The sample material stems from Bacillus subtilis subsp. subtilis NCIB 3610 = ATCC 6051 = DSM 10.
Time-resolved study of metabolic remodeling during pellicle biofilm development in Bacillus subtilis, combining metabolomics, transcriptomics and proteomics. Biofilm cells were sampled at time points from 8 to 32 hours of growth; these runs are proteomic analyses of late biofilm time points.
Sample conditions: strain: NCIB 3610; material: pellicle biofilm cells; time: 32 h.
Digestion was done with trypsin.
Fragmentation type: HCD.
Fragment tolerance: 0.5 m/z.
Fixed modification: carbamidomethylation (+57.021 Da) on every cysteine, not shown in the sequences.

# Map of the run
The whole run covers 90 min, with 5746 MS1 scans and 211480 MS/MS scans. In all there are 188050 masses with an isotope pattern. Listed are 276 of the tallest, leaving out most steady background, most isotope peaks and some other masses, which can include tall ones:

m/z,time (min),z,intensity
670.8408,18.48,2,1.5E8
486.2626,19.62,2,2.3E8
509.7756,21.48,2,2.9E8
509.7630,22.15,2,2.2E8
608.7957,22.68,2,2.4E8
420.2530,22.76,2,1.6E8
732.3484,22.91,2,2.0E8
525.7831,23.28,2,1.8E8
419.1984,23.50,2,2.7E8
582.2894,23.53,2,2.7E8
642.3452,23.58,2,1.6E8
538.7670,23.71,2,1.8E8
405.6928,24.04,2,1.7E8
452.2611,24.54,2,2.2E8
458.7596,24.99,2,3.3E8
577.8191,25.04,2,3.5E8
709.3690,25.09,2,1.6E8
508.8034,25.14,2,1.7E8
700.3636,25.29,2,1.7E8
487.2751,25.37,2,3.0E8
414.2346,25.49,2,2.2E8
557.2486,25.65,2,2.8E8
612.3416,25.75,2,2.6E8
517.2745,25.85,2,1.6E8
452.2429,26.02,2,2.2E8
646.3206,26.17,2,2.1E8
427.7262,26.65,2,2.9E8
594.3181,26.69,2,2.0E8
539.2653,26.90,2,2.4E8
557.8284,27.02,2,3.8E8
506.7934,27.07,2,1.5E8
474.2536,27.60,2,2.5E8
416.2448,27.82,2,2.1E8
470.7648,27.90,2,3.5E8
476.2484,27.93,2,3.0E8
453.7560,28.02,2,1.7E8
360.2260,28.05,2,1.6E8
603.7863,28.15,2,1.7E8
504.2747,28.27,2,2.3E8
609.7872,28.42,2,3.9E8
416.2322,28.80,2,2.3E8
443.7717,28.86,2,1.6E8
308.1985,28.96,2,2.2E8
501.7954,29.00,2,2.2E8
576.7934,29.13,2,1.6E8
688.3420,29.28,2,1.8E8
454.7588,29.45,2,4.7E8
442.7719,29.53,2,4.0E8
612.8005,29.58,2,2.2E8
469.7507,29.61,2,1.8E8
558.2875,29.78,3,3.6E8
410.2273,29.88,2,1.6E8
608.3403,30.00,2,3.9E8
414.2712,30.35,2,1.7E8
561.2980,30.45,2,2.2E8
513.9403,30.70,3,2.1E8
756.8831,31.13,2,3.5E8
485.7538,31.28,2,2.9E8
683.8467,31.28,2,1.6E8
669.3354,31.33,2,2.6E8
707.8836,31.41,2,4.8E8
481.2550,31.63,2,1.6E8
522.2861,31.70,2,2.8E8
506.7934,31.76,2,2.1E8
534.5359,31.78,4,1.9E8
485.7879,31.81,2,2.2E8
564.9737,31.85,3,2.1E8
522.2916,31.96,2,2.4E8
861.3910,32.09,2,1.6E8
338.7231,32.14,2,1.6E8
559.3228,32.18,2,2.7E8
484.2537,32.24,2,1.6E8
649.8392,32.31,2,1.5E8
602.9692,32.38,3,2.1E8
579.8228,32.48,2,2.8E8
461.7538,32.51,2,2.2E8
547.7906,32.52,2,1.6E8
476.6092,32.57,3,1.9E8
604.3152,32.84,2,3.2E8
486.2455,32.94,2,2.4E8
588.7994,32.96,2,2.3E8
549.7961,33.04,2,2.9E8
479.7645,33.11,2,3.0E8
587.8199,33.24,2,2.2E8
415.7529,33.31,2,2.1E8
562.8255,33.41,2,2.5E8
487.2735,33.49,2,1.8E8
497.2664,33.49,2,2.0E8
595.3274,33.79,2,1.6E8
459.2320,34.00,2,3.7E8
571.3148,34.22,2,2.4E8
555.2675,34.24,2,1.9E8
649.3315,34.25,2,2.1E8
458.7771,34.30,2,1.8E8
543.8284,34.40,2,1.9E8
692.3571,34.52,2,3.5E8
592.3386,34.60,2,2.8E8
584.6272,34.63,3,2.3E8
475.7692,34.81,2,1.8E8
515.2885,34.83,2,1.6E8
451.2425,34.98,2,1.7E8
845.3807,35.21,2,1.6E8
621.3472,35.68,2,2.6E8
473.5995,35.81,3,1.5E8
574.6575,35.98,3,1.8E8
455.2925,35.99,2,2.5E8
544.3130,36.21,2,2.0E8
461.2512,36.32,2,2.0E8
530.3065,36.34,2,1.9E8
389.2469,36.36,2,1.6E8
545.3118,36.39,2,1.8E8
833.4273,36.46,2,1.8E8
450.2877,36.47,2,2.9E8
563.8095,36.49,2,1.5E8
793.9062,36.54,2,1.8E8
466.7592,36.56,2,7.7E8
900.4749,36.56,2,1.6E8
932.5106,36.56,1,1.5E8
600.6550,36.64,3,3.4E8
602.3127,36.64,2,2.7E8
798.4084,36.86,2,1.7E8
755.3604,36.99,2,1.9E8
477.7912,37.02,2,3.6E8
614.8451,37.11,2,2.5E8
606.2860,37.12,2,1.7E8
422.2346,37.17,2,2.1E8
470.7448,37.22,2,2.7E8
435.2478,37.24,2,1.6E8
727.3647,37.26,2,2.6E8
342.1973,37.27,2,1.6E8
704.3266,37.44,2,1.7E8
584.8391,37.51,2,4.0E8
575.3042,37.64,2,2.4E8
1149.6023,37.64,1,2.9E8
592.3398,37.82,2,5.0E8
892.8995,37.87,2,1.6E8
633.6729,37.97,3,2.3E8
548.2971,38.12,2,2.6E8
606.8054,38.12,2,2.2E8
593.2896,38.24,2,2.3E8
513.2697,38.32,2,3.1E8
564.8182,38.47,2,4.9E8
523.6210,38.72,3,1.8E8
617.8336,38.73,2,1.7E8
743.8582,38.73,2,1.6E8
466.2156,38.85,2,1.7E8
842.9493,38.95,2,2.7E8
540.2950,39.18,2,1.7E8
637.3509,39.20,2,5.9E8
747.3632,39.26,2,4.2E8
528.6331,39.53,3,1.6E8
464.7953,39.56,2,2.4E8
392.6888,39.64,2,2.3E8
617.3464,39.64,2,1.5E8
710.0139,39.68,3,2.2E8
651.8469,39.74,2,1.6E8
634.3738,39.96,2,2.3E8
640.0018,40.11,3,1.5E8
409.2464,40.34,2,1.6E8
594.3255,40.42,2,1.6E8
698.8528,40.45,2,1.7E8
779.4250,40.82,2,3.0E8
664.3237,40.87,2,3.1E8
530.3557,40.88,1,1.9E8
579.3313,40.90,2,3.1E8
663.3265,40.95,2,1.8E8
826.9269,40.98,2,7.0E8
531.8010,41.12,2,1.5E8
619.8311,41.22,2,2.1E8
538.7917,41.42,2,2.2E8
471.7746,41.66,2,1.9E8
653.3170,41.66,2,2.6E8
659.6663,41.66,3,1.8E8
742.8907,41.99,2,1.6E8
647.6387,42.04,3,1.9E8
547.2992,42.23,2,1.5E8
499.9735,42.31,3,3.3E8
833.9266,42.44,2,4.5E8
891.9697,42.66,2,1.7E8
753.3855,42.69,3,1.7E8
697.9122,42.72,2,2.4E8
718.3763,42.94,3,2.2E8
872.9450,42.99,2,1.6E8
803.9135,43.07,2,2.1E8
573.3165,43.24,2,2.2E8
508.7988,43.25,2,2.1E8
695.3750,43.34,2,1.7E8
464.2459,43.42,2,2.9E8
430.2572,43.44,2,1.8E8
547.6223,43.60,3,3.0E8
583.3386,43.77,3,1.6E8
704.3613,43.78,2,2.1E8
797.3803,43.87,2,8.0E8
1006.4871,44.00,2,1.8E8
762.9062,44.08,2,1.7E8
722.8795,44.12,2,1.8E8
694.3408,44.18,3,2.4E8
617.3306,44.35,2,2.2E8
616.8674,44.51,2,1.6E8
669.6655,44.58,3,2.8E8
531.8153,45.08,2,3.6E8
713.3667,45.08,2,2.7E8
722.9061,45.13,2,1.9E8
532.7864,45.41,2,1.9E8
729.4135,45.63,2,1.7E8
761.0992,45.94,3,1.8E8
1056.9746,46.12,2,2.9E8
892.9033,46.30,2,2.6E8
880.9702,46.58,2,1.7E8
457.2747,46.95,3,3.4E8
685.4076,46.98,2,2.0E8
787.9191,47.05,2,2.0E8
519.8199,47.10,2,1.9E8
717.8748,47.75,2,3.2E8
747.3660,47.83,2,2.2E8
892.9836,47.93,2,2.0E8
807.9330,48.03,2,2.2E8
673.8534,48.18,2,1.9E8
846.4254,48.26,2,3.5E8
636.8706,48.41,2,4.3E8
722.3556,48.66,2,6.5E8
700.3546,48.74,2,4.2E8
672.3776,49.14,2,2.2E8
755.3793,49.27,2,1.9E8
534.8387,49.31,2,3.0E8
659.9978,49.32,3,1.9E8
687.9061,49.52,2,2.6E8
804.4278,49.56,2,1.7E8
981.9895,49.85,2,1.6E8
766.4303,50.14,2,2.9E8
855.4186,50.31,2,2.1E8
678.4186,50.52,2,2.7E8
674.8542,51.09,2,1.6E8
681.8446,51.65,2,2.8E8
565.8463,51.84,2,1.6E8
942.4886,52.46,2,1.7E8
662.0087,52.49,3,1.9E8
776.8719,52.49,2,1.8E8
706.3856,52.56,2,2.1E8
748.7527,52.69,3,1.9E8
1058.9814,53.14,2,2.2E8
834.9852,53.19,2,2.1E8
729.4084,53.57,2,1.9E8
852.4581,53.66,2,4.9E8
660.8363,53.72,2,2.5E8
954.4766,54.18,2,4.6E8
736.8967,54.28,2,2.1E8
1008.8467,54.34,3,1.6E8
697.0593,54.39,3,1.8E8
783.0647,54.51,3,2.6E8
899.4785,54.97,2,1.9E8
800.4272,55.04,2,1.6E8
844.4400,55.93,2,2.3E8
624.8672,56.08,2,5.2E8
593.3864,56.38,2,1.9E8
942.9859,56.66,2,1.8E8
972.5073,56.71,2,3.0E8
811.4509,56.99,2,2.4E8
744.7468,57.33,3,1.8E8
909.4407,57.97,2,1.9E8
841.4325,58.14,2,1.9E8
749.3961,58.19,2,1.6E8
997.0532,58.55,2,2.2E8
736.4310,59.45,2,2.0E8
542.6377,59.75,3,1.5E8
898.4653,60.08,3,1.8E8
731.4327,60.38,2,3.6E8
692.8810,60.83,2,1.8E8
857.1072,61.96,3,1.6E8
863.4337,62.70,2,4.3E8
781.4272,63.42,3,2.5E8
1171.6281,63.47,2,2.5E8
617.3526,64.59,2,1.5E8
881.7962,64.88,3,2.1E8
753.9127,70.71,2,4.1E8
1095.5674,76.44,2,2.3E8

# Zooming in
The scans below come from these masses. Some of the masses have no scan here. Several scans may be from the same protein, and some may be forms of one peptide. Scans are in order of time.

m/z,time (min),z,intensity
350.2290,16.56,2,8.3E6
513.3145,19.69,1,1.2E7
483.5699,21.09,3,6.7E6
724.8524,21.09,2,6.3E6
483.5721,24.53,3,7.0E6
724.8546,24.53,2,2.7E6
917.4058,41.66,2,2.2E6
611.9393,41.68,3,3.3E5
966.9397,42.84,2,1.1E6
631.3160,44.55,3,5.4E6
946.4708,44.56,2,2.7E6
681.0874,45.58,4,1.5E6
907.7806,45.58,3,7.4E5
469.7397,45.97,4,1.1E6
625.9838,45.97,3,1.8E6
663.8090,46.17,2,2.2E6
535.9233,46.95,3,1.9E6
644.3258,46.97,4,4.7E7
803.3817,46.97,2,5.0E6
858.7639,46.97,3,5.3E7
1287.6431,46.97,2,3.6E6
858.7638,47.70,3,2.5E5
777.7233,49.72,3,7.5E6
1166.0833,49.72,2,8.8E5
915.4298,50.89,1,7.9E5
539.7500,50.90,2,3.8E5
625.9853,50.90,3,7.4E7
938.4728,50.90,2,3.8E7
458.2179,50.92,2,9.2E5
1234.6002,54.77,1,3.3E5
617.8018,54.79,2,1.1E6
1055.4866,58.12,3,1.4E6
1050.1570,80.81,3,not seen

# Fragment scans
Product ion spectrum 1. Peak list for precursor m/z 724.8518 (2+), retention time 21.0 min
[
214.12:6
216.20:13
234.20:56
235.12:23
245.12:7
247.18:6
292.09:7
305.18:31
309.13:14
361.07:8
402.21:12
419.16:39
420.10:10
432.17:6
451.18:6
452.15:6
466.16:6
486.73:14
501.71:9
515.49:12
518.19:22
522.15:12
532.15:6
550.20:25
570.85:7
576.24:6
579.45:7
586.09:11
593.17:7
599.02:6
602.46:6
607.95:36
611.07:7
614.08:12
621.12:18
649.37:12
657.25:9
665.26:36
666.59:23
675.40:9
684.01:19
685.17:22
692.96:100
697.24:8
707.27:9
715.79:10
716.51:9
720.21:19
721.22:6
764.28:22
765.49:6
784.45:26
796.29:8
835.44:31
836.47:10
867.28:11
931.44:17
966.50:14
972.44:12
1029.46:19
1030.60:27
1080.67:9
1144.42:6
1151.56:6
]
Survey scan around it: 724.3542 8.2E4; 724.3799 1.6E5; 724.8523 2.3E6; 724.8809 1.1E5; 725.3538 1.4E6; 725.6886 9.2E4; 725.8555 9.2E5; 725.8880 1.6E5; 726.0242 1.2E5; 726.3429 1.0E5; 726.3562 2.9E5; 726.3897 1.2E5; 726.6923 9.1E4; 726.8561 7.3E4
Matched peaks:
y2: 234.20
y3: 305.18
y4: 419.16
y5: 518.19
y6: 665.26
y7: 764.28
y8: 835.44
y9: 972.44
y9++: 486.73
y10: 1029.46
y10++: 515.49
y11++: 579.45
y12++: 607.95
b3: 292.09
b6: 614.08
b7: 685.17
b8: 784.45
b9: 931.44
b9++: 466.16
b10: 1030.60
b11: 1144.42
a6: 586.09
b4-H2O or y4-NH3: 402.21
p-H2O++: 715.79
y8 iso1: 836.47
Candidate peptides: {"SM(+15.99)GQGHAVFVNASK": "secure, 99%"}
Source protein: High-affinity zinc uptake system protein ZnuA (znuA, O34966)

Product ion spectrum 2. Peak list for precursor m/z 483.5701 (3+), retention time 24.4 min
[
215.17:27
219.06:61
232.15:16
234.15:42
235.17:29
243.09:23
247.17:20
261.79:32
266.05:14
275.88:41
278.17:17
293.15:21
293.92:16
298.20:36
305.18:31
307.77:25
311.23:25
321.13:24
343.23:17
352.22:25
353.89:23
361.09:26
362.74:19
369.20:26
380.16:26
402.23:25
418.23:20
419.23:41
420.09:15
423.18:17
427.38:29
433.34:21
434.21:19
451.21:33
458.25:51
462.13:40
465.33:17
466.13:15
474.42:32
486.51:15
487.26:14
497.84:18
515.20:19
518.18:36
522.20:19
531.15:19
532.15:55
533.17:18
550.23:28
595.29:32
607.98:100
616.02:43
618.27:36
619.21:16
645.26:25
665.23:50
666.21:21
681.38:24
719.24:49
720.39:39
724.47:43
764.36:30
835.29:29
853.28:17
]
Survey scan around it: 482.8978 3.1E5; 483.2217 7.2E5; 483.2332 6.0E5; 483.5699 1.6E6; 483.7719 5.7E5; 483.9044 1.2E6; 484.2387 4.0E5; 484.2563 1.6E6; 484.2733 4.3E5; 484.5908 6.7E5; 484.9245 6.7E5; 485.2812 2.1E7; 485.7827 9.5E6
The same neutral mass as scan 1, in a different charge state, but 3 min later. Recurring here: that scan's y3, y4, y5, y6, y7, y8, y10++ and y12++.
Matched peaks:
y2: 234.15
y3: 305.18
y4: 419.23
y5: 518.18
y6: 665.23
y7: 764.36
y8: 835.29
y8++: 418.23
y10++: 515.20
y12++: 607.98
y13++: 681.38
b6++: 307.77
b7++: 343.23
y4-NH3 or b4-H2O: 402.23
y6 iso1: 666.21
Candidate peptides: {"SM(+15.99)GQGHAVFVNASK": "secure, 99%"}
Source protein: High-affinity zinc uptake system protein ZnuA (znuA, O34966)

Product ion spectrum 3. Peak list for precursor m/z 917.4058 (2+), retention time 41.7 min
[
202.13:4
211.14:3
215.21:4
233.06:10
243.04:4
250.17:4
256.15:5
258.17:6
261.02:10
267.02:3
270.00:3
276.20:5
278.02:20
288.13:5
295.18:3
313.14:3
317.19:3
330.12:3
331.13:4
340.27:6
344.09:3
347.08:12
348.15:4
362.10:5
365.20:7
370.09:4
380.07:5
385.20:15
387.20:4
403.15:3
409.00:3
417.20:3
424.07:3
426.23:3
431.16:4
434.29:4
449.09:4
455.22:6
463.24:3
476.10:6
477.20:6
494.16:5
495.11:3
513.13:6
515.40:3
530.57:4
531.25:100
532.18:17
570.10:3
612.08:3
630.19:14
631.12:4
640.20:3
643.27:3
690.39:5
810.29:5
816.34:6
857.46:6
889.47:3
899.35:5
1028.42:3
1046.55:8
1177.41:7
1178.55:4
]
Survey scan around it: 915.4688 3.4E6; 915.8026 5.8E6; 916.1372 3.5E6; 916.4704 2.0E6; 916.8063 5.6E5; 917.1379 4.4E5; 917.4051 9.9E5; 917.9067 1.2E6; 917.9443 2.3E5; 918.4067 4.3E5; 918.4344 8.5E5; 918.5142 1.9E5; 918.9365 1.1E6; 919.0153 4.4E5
Matched peaks:
y2: 276.20
y4: 434.29
y5: 531.25
y6: 630.19
y7: 816.34
y10: 1177.41
b2: 278.02
b3: 365.20
b4: 494.16
y2-H2O: 258.17
y3-NH3: 330.12
y4-NH3: 417.20
y9-H2O: 1028.42
b2-NH3: 261.02
b4-H2O: 476.10
b4-NH3: 477.20
b5-NH3: 640.20
y3 or b3-H2O: 347.08
y5 iso1: 532.18
y6 iso1: 631.12
y10 iso1: 1178.55
Candidate peptides: {"YNSEYMETWVPSAEK": "secure, 99%"}
Source protein: High-affinity zinc uptake system protein ZnuA (znuA, O34966)

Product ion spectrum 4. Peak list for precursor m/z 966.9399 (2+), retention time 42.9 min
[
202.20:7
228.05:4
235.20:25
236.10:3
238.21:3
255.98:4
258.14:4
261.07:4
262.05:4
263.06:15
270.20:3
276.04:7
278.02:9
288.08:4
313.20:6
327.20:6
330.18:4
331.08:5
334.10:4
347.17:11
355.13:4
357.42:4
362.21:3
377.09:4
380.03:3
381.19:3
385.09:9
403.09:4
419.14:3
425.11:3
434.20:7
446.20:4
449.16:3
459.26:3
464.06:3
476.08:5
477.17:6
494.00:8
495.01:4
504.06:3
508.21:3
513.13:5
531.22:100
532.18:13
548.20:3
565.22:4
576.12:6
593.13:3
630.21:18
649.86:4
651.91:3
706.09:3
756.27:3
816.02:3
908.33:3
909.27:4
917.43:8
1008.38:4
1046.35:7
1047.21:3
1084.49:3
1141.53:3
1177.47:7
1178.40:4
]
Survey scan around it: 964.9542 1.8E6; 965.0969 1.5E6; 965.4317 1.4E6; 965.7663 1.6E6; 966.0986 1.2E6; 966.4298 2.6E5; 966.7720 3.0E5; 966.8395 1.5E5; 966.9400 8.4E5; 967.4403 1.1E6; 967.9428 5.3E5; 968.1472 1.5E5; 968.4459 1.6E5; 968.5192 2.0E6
Compared with scan 3, this peptide measures about 99.07 Da heavier. Recurring here: scan 3's y2, y4, y5, y6 and y10. Shifted by that mass: scan 3's b2 to 377.09 (b3 here), b3 to 464.06 (b4 here), b4 to 593.13 (b5 here).
Matched peaks:
y2: 276.04
y3: 347.17
y4: 434.20
y5: 531.22
y6: 630.21
y9: 1046.35
y10: 1177.47
b2: 263.06
b3: 377.09
b4: 464.06
b5: 593.13
b6: 756.27
y2-H2O: 258.14
y3-NH3: 330.18
y5-H2O: 513.13
b4-H2O: 446.20
b5-NH3: 576.12
a2: 235.20
a5: 565.22
y5 iso1: 532.18
y9 iso1: 1047.21
y10 iso1: 1178.40
Candidate peptides: {"VYNSEYMETWVPSAEK": "secure, 99%"}
Source protein: High-affinity zinc uptake system protein ZnuA (znuA, O34966)

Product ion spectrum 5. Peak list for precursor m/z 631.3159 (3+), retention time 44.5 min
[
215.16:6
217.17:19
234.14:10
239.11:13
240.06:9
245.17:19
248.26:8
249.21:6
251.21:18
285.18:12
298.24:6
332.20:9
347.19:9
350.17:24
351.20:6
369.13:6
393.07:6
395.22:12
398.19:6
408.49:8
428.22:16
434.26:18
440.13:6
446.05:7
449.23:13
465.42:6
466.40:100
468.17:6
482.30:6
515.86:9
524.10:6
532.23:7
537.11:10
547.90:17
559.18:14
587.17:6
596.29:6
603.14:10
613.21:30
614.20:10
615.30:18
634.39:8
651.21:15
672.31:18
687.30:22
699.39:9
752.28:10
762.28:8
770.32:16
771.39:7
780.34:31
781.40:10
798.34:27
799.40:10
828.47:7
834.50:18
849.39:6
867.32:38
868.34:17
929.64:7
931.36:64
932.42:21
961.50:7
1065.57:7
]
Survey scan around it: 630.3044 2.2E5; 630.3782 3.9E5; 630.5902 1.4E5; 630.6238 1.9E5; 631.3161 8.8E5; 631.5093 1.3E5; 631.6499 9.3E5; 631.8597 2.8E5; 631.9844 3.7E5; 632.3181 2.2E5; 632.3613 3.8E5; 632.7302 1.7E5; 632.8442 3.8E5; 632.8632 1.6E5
Matched peaks:
y2: 248.26
y3: 395.22
y4: 524.10
y5: 687.30
y7: 931.36
y7++: 466.40
y8++: 547.90
b2: 251.21
b3: 350.17
b4: 449.23
b6: 651.21
b7: 798.34
b8: 961.50
b10++: 603.14
b3-H2O: 332.20
b5-H2O: 532.23
b7-H2O: 780.34
b3 iso1: 351.20
b7-H2O iso1: 781.40
b7 iso1: 799.40
y7 iso1: 932.42
Candidate peptides: {"LHVVTTFYPM(+15.99)YEFTK": "secure, 99%"}
Source protein: High-affinity zinc uptake system protein ZnuA (znuA, O34966)

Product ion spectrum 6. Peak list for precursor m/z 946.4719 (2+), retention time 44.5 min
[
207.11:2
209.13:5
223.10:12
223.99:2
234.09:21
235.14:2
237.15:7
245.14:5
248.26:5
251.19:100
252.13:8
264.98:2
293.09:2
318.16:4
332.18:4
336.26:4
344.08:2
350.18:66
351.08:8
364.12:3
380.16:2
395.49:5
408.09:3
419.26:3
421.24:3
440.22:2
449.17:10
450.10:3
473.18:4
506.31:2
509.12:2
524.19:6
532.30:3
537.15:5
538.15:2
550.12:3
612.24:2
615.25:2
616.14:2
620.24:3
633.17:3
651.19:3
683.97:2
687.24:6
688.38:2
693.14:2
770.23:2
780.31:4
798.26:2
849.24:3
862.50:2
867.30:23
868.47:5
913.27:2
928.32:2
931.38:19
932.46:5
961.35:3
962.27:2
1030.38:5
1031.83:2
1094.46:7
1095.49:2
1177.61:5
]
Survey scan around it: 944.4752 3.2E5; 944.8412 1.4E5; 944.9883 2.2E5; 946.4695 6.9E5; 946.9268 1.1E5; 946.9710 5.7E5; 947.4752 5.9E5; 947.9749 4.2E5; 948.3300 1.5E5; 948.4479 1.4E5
The same neutral mass as scan 5, at another charge and at about the same time. Recurring here: that scan's b4, b6, b7, b8, y2, y4, y5 and y7.
Matched peaks:
y2: 248.26
y4: 524.19
y5: 687.24
y7: 931.38
y8: 1094.46
b2: 251.19
b3: 350.18
b4: 449.17
b5: 550.12
b6: 651.19
b7: 798.26
b8: 961.35
y4-H2O: 506.31
b2-NH3: 234.09
b3-H2O: 332.18
b5-H2O: 532.30
b7-H2O: 780.31
a2: 223.10
a4: 421.24
a10: 1177.61
b3 iso1: 351.08
b4 iso1: 450.10
y5 iso1: 688.38
y7 iso1: 932.46
y8 iso1: 1095.49
Candidate peptides: {"LHVVTTFYPM(+15.99)YEFTK": "secure, 99%"}
Source protein: High-affinity zinc uptake system protein ZnuA (znuA, O34966)

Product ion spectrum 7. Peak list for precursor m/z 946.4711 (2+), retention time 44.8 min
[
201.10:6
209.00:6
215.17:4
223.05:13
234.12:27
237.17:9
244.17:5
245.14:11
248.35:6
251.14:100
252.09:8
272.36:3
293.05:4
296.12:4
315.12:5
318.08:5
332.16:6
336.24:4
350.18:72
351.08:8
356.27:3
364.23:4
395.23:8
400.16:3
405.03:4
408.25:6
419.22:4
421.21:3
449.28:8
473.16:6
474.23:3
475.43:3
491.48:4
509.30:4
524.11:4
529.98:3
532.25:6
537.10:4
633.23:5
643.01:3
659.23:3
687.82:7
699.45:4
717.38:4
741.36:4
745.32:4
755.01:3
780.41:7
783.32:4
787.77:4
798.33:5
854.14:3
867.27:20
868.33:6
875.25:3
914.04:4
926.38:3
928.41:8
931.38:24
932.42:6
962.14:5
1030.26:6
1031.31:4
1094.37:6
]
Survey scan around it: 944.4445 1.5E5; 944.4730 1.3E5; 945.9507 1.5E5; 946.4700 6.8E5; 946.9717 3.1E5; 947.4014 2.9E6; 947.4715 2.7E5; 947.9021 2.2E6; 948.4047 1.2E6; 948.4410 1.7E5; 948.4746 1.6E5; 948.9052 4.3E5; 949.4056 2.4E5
Same precursor as scan 6 and at about the same time. Shared peaks include scan 6's b2, b3, b4 and y7.
Matched peaks:
y3: 395.23
y7: 931.38
b2: 251.14
b3: 350.18
b4: 449.28
b2-NH3: 234.12
b3-H2O: 332.16
b5-H2O: 532.25
b7-H2O: 780.41
a2: 223.05
a4: 421.21
b3 iso1: 351.08
y7 iso1: 932.42
Candidate peptides: {"LHVVTTFYPM(+15.99)YEFTK": "secure, 99%"}
Source protein: High-affinity zinc uptake system protein ZnuA (znuA, O34966)

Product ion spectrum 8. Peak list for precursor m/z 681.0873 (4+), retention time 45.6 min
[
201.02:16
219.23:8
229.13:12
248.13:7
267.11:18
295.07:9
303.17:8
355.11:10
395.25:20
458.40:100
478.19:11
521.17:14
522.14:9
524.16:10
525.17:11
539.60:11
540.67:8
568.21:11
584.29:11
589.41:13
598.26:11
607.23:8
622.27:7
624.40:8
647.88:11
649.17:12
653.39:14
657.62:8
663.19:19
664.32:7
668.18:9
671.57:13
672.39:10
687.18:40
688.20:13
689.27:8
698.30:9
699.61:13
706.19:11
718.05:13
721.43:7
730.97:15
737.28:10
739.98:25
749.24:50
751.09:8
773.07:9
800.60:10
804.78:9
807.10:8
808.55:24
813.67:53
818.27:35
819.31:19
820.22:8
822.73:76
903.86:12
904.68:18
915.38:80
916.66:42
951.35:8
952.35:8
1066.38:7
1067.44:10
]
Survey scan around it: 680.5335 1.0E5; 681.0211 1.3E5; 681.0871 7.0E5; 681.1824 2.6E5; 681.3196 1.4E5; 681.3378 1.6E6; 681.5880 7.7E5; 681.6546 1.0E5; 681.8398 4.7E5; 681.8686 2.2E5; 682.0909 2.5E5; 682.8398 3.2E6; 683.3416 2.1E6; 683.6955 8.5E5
Against scan 6, this peptide measures about 829.39 Da heavier. Recurring here: scan 6's y2, y4 and y5.
Matched peaks:
y2: 248.13
y3: 395.25
y4: 524.16
y5: 687.18
y6: 818.27
y7: 915.38
y7++: 458.40
y13++: 813.67
b8: 718.05
b12++: 598.26
b13++: 647.88
b14++: 698.30
b15++: 749.24
b16++: 822.73
b17++: 903.86
b12-H2O++: 589.41
b15-H2O++: 739.98
a4: 303.17
y5 iso1: 688.20
y6 iso1: 819.31
Candidate peptides: {"GSADSKGDKLHVVTTFYPMYEFTK": "secure, 99%"}
Source protein: High-affinity zinc uptake system protein ZnuA (znuA, O34966)

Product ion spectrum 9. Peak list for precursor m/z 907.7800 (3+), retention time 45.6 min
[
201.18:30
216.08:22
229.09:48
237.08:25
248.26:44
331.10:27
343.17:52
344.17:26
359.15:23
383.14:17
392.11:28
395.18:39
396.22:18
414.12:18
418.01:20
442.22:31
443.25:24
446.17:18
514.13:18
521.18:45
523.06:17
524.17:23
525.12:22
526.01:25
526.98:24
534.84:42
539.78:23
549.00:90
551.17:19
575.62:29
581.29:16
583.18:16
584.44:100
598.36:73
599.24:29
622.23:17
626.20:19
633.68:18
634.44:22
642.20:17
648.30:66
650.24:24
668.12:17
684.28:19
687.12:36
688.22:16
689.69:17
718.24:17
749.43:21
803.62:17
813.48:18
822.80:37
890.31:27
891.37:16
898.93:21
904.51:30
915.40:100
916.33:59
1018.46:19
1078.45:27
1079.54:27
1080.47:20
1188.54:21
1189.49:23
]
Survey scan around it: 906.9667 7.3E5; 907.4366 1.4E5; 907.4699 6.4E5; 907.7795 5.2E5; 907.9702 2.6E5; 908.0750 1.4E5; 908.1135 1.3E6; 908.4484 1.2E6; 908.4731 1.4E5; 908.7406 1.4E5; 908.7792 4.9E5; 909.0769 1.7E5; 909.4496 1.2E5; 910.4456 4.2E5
Same neutral mass as scan 8, at another charge and at about the same time. The peaks in common include that scan's b12++, b13++, b16++, y2, y3, y4, y5 and y7.
Matched peaks:
y2: 248.26
y3: 395.18
y4: 524.17
y5: 687.12
y7: 915.40
y8: 1078.45
b3: 216.08
b4: 331.10
b5: 418.01
b8: 718.24
b12++: 598.36
b13++: 648.30
b16++: 822.80
b19++: 1018.46
y8++ or b11-H2O++: 539.78
b11++ or b16+++: 549.00
y13++ or b16-H2O++: 813.48
y5 iso1: 688.22
y7 iso1: 916.33
Candidate peptides: {"GSADSKGDKLHVVTTFYPMYEFTK": "secure, 99%"}
Source protein: High-affinity zinc uptake system protein ZnuA (znuA, O34966)

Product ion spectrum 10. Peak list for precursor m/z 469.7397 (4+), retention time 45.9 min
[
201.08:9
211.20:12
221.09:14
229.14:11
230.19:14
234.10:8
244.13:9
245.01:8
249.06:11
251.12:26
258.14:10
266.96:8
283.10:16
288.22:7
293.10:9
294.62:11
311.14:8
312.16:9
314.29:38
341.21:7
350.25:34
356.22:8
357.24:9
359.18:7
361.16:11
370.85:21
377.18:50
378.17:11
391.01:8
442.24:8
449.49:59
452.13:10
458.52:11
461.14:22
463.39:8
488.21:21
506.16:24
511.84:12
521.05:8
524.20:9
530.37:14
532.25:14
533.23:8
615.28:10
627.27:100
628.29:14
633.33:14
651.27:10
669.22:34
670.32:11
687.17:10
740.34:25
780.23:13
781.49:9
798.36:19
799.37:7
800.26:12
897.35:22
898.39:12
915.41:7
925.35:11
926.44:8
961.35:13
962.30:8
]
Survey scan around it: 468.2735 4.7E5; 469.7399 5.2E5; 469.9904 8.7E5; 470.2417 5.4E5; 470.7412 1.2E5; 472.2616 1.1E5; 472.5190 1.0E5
Compared with scan 5, this peptide measures about 16.00 Da lighter. Shared peaks include that scan's b2, b3, b6, b7, b8, y4 and y5. Moved by the same mass, divided by the ion's charge: scan 5's y7 to 915.41, y7++ to 458.52.
Matched peaks:
y4: 524.20
y5: 687.17
y7: 915.41
y7++: 458.52
b2: 251.12
b3: 350.25
b6: 651.27
b7: 798.36
b8: 961.35
y3-H2O: 377.18
y5-H2O: 669.22
b5-H2O: 532.25
b6-H2O: 633.33
b4 or y7-H2O++: 449.49
y3-H2O iso1: 378.17
y5-H2O iso1: 670.32
b7 iso1: 799.37
b8 iso1: 962.30
Candidate peptides: {"LHVVTTFYPMYEFTK": "secure, 99%"}
Source protein: High-affinity zinc uptake system protein ZnuA (znuA, O34966)

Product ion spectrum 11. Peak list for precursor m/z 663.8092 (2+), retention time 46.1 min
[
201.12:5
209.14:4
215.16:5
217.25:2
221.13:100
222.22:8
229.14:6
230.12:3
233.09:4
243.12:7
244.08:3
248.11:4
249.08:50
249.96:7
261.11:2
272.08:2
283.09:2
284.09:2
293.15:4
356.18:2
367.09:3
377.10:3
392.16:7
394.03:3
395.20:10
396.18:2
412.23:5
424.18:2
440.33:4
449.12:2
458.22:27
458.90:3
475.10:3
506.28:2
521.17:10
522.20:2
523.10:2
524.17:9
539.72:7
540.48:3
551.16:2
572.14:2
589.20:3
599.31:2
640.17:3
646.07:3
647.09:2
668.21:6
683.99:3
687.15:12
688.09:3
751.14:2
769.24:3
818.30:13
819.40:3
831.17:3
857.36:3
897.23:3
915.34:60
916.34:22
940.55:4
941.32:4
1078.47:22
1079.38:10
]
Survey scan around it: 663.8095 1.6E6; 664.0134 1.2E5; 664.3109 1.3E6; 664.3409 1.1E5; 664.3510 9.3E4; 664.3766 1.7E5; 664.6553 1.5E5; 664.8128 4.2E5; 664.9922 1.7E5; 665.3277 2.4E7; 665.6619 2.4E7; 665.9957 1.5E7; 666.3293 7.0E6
Compared with scan 10, this peptide measures about 549.33 Da lighter. The peaks in common include scan 10's y4, y5, y7 and y7++. Shifted by that mass: that scan's b7 to 249.08 (b2 here), b8 to 412.23 (b3 here).
Matched peaks:
y2: 248.11
y3: 395.20
y4: 524.17
y5: 687.15
y6: 818.30
y7: 915.34
y7++: 458.22
y8: 1078.47
y8++: 539.72
b2: 249.08
b3: 412.23
b5: 640.17
y3-H2O: 377.10
b3-H2O: 394.03
a2: 221.13
y3 iso1: 396.18
y5 iso1: 688.09
y6 iso1: 819.40
y7 iso1: 916.34
Candidate peptides: {"TFYPMYEFTK": "secure, 99%"}
Source protein: High-affinity zinc uptake system protein ZnuA (znuA, O34966)

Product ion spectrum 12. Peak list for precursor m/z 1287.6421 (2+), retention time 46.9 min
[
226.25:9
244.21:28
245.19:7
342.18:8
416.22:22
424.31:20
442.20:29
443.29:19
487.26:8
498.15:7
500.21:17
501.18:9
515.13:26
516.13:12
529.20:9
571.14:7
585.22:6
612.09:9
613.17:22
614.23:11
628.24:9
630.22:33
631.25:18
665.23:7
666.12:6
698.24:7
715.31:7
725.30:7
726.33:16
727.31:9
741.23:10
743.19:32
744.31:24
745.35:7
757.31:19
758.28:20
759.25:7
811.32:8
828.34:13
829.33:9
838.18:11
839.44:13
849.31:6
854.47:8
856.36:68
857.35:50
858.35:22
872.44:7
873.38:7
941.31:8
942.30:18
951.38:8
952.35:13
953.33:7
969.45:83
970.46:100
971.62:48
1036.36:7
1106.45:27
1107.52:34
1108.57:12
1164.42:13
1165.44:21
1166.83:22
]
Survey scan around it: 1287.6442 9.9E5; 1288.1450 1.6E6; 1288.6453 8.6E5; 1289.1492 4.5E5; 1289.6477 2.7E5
Matched peaks:
y4: 442.20
y5: 571.14
y6: 757.31
y7: 872.44
y9: 1106.45
b4: 416.22
b5: 515.13
b6: 630.22
b7: 743.19
b8: 856.36
b9: 969.45
b5-NH3: 498.15
b6-NH3: 613.17
b7-H2O: 725.30
b7-NH3: 726.33
b8-NH3: 839.44
b9-H2O: 951.38
b9-NH3: 952.35
a5: 487.26
a7: 715.31
a8: 828.34
y2 or b2: 244.21
b5 iso1: 516.13
b6-NH3 iso1: 614.23
b6 iso1: 631.25
b7-NH3 iso1: 727.31
b9-NH3 iso1: 953.33
Candidate peptides: {"DKGDVDLLIPSSVEPHDWEPTPK": "secure, 99%"}
Source protein: High-affinity zinc uptake system protein ZnuA (znuA, O34966)

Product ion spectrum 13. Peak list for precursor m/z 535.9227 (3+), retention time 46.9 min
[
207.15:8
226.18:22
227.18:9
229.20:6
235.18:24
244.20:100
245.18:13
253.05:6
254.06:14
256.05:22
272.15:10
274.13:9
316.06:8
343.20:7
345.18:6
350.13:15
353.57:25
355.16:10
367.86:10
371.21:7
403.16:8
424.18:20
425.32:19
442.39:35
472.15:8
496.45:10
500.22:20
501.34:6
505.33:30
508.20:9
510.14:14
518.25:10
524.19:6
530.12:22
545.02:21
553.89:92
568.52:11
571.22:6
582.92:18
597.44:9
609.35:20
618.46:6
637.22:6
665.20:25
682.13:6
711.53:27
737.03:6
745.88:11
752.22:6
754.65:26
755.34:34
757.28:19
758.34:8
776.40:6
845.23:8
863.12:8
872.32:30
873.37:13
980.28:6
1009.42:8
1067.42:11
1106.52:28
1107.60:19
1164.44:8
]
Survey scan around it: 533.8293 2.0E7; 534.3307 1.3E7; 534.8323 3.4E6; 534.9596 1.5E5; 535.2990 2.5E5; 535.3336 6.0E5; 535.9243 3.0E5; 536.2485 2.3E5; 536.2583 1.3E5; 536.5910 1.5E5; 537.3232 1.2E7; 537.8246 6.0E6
Against scan 12, the neutral mass is about 968.52 Da lighter. The two peak together, so the shorter may have broken off the longer in the ion source. The peaks in common include that scan's y4, y5, y6, y7 and y9.
Matched peaks:
y2: 244.20
y3: 345.18
y4: 442.39
y5: 571.22
y6: 757.28
y7: 872.32
y8: 1009.42
y8++: 505.33
y9: 1106.52
y9++: 553.89
y10++: 618.46
y12++: 711.53
y13++: 755.34
b3: 272.15
b4: 371.21
b5: 500.22
b6: 597.44
b7++: 367.86
b9++: 518.25
b10: 1164.44
b10++: 582.92
b12++: 682.13
y2-H2O: 226.18
y4-H2O: 424.18
y8-H2O++: 496.45
y10-H2O++: 609.35
y13-H2O++: 745.88
b3-H2O: 254.06
a4: 343.20
p-H2O+++: 530.12
b5 iso1: 501.34
y6 iso1: 758.34
y7 iso1: 873.37
y9 iso1: 1107.60
Candidate peptides: {"PSSVEPHDWEPTPK": "secure, 99%"}
Source protein: High-affinity zinc uptake system protein ZnuA (znuA, O34966)

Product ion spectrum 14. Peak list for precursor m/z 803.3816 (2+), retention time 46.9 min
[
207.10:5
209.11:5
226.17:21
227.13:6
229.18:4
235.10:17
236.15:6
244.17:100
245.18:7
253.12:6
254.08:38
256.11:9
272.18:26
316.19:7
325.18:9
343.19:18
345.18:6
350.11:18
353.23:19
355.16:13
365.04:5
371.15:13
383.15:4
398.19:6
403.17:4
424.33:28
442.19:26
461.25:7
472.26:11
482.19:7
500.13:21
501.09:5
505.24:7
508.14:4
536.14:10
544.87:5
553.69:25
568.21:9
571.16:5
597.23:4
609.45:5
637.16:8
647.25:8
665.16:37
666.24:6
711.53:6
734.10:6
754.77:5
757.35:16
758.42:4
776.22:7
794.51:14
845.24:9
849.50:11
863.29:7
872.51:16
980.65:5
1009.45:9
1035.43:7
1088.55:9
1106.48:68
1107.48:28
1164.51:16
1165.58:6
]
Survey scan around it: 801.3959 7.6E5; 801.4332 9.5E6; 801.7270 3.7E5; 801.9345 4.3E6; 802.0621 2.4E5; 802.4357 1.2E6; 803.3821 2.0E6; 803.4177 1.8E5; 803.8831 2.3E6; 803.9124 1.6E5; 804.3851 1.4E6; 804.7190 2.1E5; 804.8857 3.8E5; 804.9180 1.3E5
The same neutral mass as scan 13, at another charge and at about the same time. The peaks in common include that scan's y5, y6, y7, y8, y8++, y9, y9++ and y12++.
Matched peaks:
y2: 244.17
y3: 345.18
y4: 442.19
y5: 571.16
y6: 757.35
y7: 872.51
y8: 1009.45
y8++: 505.24
y9: 1106.48
y9++: 553.69
y12++: 711.53
y13++: 754.77
b3: 272.18
b4: 371.15
b5: 500.13
b6: 597.23
b8: 849.50
b9: 1035.43
b10: 1164.51
y2-H2O: 226.17
y4-H2O: 424.33
y9-H2O: 1088.55
b3-H2O: 254.08
b4-H2O: 353.23
b5-H2O: 482.19
a4: 343.19
a5: 472.26
p-H2O++: 794.51
b5 iso1: 501.09
y6 iso1: 758.42
y9 iso1: 1107.48
b10 iso1: 1165.58
Candidate peptides: {"PSSVEPHDWEPTPK": "secure, 99%"}
Source protein: High-affinity zinc uptake system protein ZnuA (znuA, O34966)

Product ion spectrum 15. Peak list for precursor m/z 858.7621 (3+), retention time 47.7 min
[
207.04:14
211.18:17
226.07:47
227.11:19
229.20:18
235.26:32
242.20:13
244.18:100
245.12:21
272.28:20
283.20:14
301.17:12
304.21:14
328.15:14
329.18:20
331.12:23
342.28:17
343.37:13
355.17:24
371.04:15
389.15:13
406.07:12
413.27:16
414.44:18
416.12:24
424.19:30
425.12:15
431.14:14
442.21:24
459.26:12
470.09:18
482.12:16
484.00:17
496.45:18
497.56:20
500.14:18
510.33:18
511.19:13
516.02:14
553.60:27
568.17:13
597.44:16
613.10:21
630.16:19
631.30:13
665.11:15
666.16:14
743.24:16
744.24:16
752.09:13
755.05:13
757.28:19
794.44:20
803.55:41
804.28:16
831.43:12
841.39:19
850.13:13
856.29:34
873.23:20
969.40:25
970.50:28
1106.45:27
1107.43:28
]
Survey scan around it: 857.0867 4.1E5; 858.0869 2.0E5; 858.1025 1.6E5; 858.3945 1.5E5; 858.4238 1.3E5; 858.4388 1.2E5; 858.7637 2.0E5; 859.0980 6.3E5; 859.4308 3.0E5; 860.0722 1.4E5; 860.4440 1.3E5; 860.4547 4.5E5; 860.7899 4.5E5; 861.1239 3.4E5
The same neutral mass as scan 12, in a different charge state. Shared peaks include that scan's b4, b6, b7, b8, b9, y4, y6 and y9.
Matched peaks:
y2: 244.18
y4: 442.21
y6: 757.28
y9: 1106.45
y13++: 755.05
y14++: 803.55
b3: 301.17
b4: 416.12
b6: 630.16
b7: 743.24
b8: 856.29
b9: 969.40
y3-NH3: 328.15
y4-H2O: 424.19
y2-H2O or b2-H2O: 226.07
Candidate peptides: {"DKGDVDLLIPSSVEPHDWEPTPK": "secure, 99%"}
Source protein: High-affinity zinc uptake system protein ZnuA (znuA, O34966)

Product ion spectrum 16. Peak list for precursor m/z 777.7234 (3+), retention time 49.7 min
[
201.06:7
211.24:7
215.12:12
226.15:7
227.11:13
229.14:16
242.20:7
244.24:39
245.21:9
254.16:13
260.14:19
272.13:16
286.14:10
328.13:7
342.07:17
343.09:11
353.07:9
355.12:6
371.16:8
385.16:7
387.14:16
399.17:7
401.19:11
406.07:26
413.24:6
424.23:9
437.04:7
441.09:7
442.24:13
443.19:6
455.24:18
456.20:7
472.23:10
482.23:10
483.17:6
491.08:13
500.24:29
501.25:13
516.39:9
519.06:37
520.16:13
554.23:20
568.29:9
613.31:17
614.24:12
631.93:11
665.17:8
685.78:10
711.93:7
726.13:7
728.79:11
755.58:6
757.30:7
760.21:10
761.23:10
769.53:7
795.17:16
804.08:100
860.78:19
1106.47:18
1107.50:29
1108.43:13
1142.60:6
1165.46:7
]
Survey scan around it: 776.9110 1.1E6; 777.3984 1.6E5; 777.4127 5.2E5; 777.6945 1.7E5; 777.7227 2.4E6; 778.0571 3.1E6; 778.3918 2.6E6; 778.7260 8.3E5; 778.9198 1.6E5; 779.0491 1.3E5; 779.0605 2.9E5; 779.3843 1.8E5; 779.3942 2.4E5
Relative to scan 15, the neutral mass is about 243.12 Da lighter. Recurring here: scan 15's y2, y4, y6 and y9. Shifted by that mass: that scan's b6 to 387.14 (b4 here), b7 to 500.24 (b5 here), b8 to 613.31 (b6 here).
Matched peaks:
y2: 244.24
y4: 442.24
y5++: 286.14
y6: 757.30
y9: 1106.47
b3: 272.13
b4: 387.14
b5: 500.24
b6: 613.31
y2-H2O: 226.15
y2-NH3: 227.11
y3-NH3: 328.13
y4-H2O: 424.23
b3-H2O: 254.16
b5-H2O: 482.23
a5: 472.23
y5-NH3 or y9++: 554.23
Candidate peptides: {"GDVDLLIPSSVEPHDWEPTPK": "secure, 99%"}
Source protein: High-affinity zinc uptake system protein ZnuA (znuA, O34966)

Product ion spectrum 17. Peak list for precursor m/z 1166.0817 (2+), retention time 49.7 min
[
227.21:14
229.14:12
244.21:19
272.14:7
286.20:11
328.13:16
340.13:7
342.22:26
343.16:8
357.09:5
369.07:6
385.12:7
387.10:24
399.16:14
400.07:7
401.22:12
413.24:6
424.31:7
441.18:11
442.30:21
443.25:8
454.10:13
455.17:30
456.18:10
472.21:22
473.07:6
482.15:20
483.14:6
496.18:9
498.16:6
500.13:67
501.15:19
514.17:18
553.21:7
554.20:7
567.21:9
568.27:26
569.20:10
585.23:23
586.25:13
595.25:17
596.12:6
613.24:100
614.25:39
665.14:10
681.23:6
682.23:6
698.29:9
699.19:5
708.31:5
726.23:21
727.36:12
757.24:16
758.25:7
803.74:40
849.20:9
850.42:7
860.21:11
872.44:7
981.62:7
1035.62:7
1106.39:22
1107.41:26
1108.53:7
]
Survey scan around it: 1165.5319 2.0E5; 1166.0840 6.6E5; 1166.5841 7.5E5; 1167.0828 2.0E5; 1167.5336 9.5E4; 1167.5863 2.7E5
The same neutral mass as scan 16, at another charge and at about the same time. Shared peaks include scan 16's b3, b4, b5, b6, y2, y4, y6 and y9.
Matched peaks:
y2: 244.21
y4: 442.30
y6: 757.24
y7: 872.44
y9: 1106.39
y14++: 803.74
b3: 272.14
b4: 387.10
b5: 500.13
b6: 613.24
b7: 726.23
y3-NH3: 328.13
y4-H2O: 424.31
y5-H2O: 553.21
b4-H2O: 369.07
b5-H2O: 482.15
b6-H2O: 595.25
b7-H2O: 708.31
a5: 472.21
a6: 585.23
a7: 698.29
y4 iso1: 443.25
b5-H2O iso1: 483.14
b5 iso1: 501.15
b6-H2O iso1: 596.12
b6 iso1: 614.25
b7 iso1: 727.36
y6 iso1: 758.25
Candidate peptides: {"GDVDLLIPSSVEPHDWEPTPK": "secure, 98%"}
Source protein: High-affinity zinc uptake system protein ZnuA (znuA, O34966)

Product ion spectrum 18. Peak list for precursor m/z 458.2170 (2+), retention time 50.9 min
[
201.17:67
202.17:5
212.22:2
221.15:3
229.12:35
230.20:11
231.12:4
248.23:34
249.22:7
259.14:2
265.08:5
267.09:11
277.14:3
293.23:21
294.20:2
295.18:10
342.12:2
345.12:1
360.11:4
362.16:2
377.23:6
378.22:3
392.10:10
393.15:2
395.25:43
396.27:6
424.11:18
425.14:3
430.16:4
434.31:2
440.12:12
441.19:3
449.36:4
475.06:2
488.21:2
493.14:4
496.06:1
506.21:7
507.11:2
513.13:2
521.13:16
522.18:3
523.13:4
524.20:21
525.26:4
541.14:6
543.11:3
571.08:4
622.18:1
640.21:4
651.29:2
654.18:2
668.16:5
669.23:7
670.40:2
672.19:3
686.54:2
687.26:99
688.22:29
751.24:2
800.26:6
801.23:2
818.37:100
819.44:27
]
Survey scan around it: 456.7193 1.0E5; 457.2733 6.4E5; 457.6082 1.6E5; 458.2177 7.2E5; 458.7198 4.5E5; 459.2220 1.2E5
Relative to scan 11, the neutral mass is about 411.18 Da lighter. Recurring here: scan 11's y2, y3, y4, y5 and y6. Moved by the same mass: scan 11's b5 to 229.12 (b2 here).
Matched peaks:
y2: 248.23
y3: 395.25
y4: 524.20
y5: 687.26
y6: 818.37
b2: 229.12
b3: 392.10
b4: 521.13
b5: 668.16
y3-H2O: 377.23
y4-H2O: 506.21
y5-H2O: 669.23
y6-H2O: 800.26
b6-H2O: 751.24
a2: 201.17
a4: 493.14
a5: 640.21
b3 iso1: 393.15
y3 iso1: 396.27
b4 iso1: 522.18
y4 iso1: 525.26
y5-H2O iso1: 670.40
y5 iso1: 688.22
y6 iso1: 819.44
Candidate peptides: {"PMYEFTK": "secure, 99%"}
Source protein: High-affinity zinc uptake system protein ZnuA (znuA, O34966)

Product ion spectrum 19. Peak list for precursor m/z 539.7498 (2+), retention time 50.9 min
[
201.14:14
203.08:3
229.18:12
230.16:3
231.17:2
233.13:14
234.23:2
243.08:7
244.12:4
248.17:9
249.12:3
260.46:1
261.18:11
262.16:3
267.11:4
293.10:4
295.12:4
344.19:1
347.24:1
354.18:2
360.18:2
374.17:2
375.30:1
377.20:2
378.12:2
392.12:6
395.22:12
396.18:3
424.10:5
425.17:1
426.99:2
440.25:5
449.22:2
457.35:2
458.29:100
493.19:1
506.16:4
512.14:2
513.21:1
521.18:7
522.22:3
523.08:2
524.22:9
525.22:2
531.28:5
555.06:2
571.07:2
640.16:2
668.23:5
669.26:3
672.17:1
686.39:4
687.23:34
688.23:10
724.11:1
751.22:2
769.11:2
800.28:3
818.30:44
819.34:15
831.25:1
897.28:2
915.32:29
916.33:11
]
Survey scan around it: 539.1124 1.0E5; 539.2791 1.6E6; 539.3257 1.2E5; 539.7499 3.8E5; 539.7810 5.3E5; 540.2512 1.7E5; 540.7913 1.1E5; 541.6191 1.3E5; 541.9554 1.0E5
Against scan 18, this peptide measures about 163.07 Da heavier. The two peak together, so the shorter may have broken off the longer in the ion source. Shared peaks include that scan's y2, y3, y4, y5 and y6. Moved by the same mass: that scan's b2 to 392.12 (b3 here), b5 to 831.25 (b6 here).
Matched peaks:
y2: 248.17
y3: 395.22
y4: 524.22
y5: 687.23
y6: 818.30
y7: 915.32
y7++: 458.29
b2: 261.18
b3: 392.12
b6: 831.25
y4-H2O: 506.16
y6-H2O: 800.28
b2-H2O: 243.08
b3-H2O: 374.17
a2: 233.13
y3 iso1: 396.18
y4 iso1: 525.22
y5 iso1: 688.23
y6 iso1: 819.34
y7 iso1: 916.33
Candidate peptides: {"YPMYEFTK": "secure, 99%"}
Source protein: High-affinity zinc uptake system protein ZnuA (znuA, O34966)

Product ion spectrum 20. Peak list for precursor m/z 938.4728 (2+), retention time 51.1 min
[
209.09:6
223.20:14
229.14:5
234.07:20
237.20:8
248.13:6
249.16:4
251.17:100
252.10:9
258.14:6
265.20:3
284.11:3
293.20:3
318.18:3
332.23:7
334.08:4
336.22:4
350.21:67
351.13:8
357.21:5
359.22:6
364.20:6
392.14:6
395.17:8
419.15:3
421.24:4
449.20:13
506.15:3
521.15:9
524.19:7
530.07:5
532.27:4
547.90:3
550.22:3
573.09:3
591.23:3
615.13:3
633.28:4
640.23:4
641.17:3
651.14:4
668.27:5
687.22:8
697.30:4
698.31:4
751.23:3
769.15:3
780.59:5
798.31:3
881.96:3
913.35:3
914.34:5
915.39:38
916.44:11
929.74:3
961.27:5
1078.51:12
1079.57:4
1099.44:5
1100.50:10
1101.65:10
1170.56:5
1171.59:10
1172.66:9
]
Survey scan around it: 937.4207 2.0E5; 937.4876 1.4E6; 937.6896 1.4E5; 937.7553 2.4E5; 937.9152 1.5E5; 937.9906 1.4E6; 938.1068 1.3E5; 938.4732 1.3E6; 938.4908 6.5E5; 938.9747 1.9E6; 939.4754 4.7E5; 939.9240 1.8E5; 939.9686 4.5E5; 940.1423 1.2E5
Same neutral mass as scan 10, at another charge, but 5 min later. Shared peaks include that scan's b2, b3, y4, y5 and y7.
Matched peaks:
y2: 248.13
y3: 395.17
y4: 524.19
y5: 687.22
y7: 915.39
y8: 1078.51
y14++: 881.96
b2: 251.17
b3: 350.21
b4: 449.20
b5: 550.22
y4-H2O: 506.15
b2-NH3: 234.07
b3-H2O: 332.23
b5-H2O: 532.27
b6-H2O: 633.28
b10-H2O: 1171.59
a2: 223.20
a4: 421.24
b3 iso1: 351.13
y7 iso1: 916.44
y8 iso1: 1079.57
b10-H2O iso1: 1172.66
Candidate peptides: {"LHVVTTFYPMYEFTK": "secure, 99%"}
Source protein: High-affinity zinc uptake system protein ZnuA (znuA, O34966)

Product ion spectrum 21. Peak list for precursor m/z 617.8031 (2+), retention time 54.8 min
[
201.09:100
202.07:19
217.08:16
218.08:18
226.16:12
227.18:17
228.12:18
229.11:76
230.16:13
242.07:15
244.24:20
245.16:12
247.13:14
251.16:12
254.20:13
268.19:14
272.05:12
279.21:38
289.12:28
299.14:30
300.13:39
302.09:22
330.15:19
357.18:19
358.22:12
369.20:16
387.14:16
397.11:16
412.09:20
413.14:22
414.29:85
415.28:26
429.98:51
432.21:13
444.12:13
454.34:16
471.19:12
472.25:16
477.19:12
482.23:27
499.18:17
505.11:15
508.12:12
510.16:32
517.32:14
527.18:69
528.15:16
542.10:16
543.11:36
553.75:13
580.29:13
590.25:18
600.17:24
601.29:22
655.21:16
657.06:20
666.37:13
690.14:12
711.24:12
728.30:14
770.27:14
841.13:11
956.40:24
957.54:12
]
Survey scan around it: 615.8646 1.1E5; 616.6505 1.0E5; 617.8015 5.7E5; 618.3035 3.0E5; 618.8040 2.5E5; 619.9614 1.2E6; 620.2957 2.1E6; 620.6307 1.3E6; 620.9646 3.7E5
Matched peaks:
y2: 279.21
y5: 580.29
b2: 229.11
b3: 300.13
b4: 414.29
b5: 527.18
b7: 770.27
b9: 956.40
b4-NH3: 397.11
a2: 201.09
a3: 272.05
b4 iso1: 415.28
b5 iso1: 528.15
b9 iso1: 957.54
Candidate peptides: {"DIANIQDADLF": "secure, 99%"}
Source protein: High-affinity zinc uptake system protein ZnuA (znuA, O34966)

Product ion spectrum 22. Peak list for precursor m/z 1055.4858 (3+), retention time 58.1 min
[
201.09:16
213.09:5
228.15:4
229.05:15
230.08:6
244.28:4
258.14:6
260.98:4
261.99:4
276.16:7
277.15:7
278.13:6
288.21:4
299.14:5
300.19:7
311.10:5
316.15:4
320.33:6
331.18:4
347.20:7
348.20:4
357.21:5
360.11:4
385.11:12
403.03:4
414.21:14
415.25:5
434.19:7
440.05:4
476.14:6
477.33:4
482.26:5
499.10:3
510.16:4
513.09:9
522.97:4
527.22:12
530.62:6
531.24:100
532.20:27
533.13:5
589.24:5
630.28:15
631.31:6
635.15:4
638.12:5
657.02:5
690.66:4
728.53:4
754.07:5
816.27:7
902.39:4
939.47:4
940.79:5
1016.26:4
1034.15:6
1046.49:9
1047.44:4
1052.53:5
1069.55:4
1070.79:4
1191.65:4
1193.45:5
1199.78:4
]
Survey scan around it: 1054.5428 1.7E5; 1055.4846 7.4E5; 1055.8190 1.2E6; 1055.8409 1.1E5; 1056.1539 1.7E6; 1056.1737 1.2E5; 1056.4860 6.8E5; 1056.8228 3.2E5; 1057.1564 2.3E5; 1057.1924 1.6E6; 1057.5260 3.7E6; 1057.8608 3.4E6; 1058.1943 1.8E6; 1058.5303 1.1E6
Relative to scan 4, this peptide measures about 1231.57 Da heavier. The peaks in common include scan 4's y2, y3, y4, y5, y6 and y9.
Matched peaks:
y2: 276.16
y3: 347.20
y4: 434.19
y5: 531.24
y6: 630.28
y9: 1046.49
y10: 1193.45
b2: 229.05
b3: 300.19
b4: 414.21
b5: 527.22
b10: 1069.55
y2-H2O: 258.14
y5-H2O: 513.09
a2: 201.09
b4 iso1: 415.25
y5 iso1: 532.20
y6 iso1: 631.31
y9 iso1: 1047.44
Candidate peptides: {"DIANIQDADLFVYNSEYM(+15.99)ETWVPSAEK": "secure, 99%"}
Source protein: High-affinity zinc uptake system protein ZnuA (znuA, O34966)

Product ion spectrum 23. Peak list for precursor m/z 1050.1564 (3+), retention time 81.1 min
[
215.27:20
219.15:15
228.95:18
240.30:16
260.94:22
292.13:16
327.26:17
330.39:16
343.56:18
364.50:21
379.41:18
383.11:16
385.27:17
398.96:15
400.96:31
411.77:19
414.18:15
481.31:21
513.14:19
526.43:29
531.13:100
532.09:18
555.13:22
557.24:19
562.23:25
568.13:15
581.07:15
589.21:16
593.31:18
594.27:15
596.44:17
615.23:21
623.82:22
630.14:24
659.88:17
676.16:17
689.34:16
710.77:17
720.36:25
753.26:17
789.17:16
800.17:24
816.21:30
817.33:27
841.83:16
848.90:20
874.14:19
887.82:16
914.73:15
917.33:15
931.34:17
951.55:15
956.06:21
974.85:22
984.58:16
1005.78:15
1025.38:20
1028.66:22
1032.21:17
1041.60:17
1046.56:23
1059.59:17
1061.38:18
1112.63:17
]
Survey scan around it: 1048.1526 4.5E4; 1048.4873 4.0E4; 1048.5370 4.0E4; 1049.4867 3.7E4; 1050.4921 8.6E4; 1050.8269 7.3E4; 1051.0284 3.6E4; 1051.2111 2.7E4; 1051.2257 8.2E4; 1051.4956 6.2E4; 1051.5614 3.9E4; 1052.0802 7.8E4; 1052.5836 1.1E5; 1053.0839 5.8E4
Compared with scan 22, the neutral mass is about 15.99 Da lighter. Recurring here: that scan's b2, y5 and y6.
Matched peaks:
y5: 531.13
y6: 630.14
y7: 816.21
y8: 917.33
y10++: 589.21
b2: 228.95
y5-H2O: 513.14
y5 iso1: 532.09
Candidate peptides: {"DIANIQDADLFVYNSEYMETWVPSAEK": "probable, 90%"}
Source protein: High-affinity zinc uptake system protein ZnuA (znuA, O34966)

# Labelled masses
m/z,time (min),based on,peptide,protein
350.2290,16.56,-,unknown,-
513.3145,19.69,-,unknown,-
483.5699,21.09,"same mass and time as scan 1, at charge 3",SM(+15.99)GQGHAVFVNASK,znuA
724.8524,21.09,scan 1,SM(+15.99)GQGHAVFVNASK,znuA
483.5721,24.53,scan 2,SM(+15.99)GQGHAVFVNASK,znuA
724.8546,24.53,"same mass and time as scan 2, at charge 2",SM(+15.99)GQGHAVFVNASK,znuA
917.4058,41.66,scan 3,YNSEYMETWVPSAEK,znuA
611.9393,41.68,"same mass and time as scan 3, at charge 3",YNSEYMETWVPSAEK,znuA
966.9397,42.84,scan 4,VYNSEYMETWVPSAEK,znuA
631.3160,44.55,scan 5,LHVVTTFYPM(+15.99)YEFTK,znuA
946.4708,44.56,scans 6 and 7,LHVVTTFYPM(+15.99)YEFTK,znuA
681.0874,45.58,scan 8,GSADSKGDKLHVVTTFYPMYEFTK,znuA
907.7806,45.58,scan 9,GSADSKGDKLHVVTTFYPMYEFTK,znuA
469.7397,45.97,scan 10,LHVVTTFYPMYEFTK,znuA
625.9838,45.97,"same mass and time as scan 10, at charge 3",LHVVTTFYPMYEFTK,znuA
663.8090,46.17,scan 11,TFYPMYEFTK,znuA
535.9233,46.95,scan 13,PSSVEPHDWEPTPK,znuA
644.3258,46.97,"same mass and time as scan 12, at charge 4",DKGDVDLLIPSSVEPHDWEPTPK,znuA
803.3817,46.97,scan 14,PSSVEPHDWEPTPK,znuA
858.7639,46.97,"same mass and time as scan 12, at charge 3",DKGDVDLLIPSSVEPHDWEPTPK,znuA
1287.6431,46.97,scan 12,DKGDVDLLIPSSVEPHDWEPTPK,znuA
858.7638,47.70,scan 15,DKGDVDLLIPSSVEPHDWEPTPK,znuA
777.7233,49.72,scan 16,GDVDLLIPSSVEPHDWEPTPK,znuA
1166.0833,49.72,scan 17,GDVDLLIPSSVEPHDWEPTPK,znuA
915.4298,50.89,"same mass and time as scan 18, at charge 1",PMYEFTK,znuA
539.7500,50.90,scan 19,YPMYEFTK,znuA
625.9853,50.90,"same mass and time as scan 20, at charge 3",LHVVTTFYPMYEFTK,znuA
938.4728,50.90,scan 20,LHVVTTFYPMYEFTK,znuA
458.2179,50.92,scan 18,PMYEFTK,znuA
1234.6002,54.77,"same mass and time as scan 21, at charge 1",DIANIQDADLF,znuA
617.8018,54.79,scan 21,DIANIQDADLF,znuA
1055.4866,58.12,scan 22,DIANIQDADLFVYNSEYM(+15.99)ETWVPSAEK,znuA
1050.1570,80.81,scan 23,DIANIQDADLFVYNSEYMETWVPSAEK,znuA

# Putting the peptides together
- Scans 1, 2, 3, 4, 5, 6, 7, 8, 9, 10, 11, 12, 13, 14, 15, 16, 17, 18, 19, 20, 21, 22 and 23: 13 peptides of High-affinity zinc uptake system protein ZnuA (znuA, O34966). These scans cover residues 28-51 and 56-119 of its 319 residues.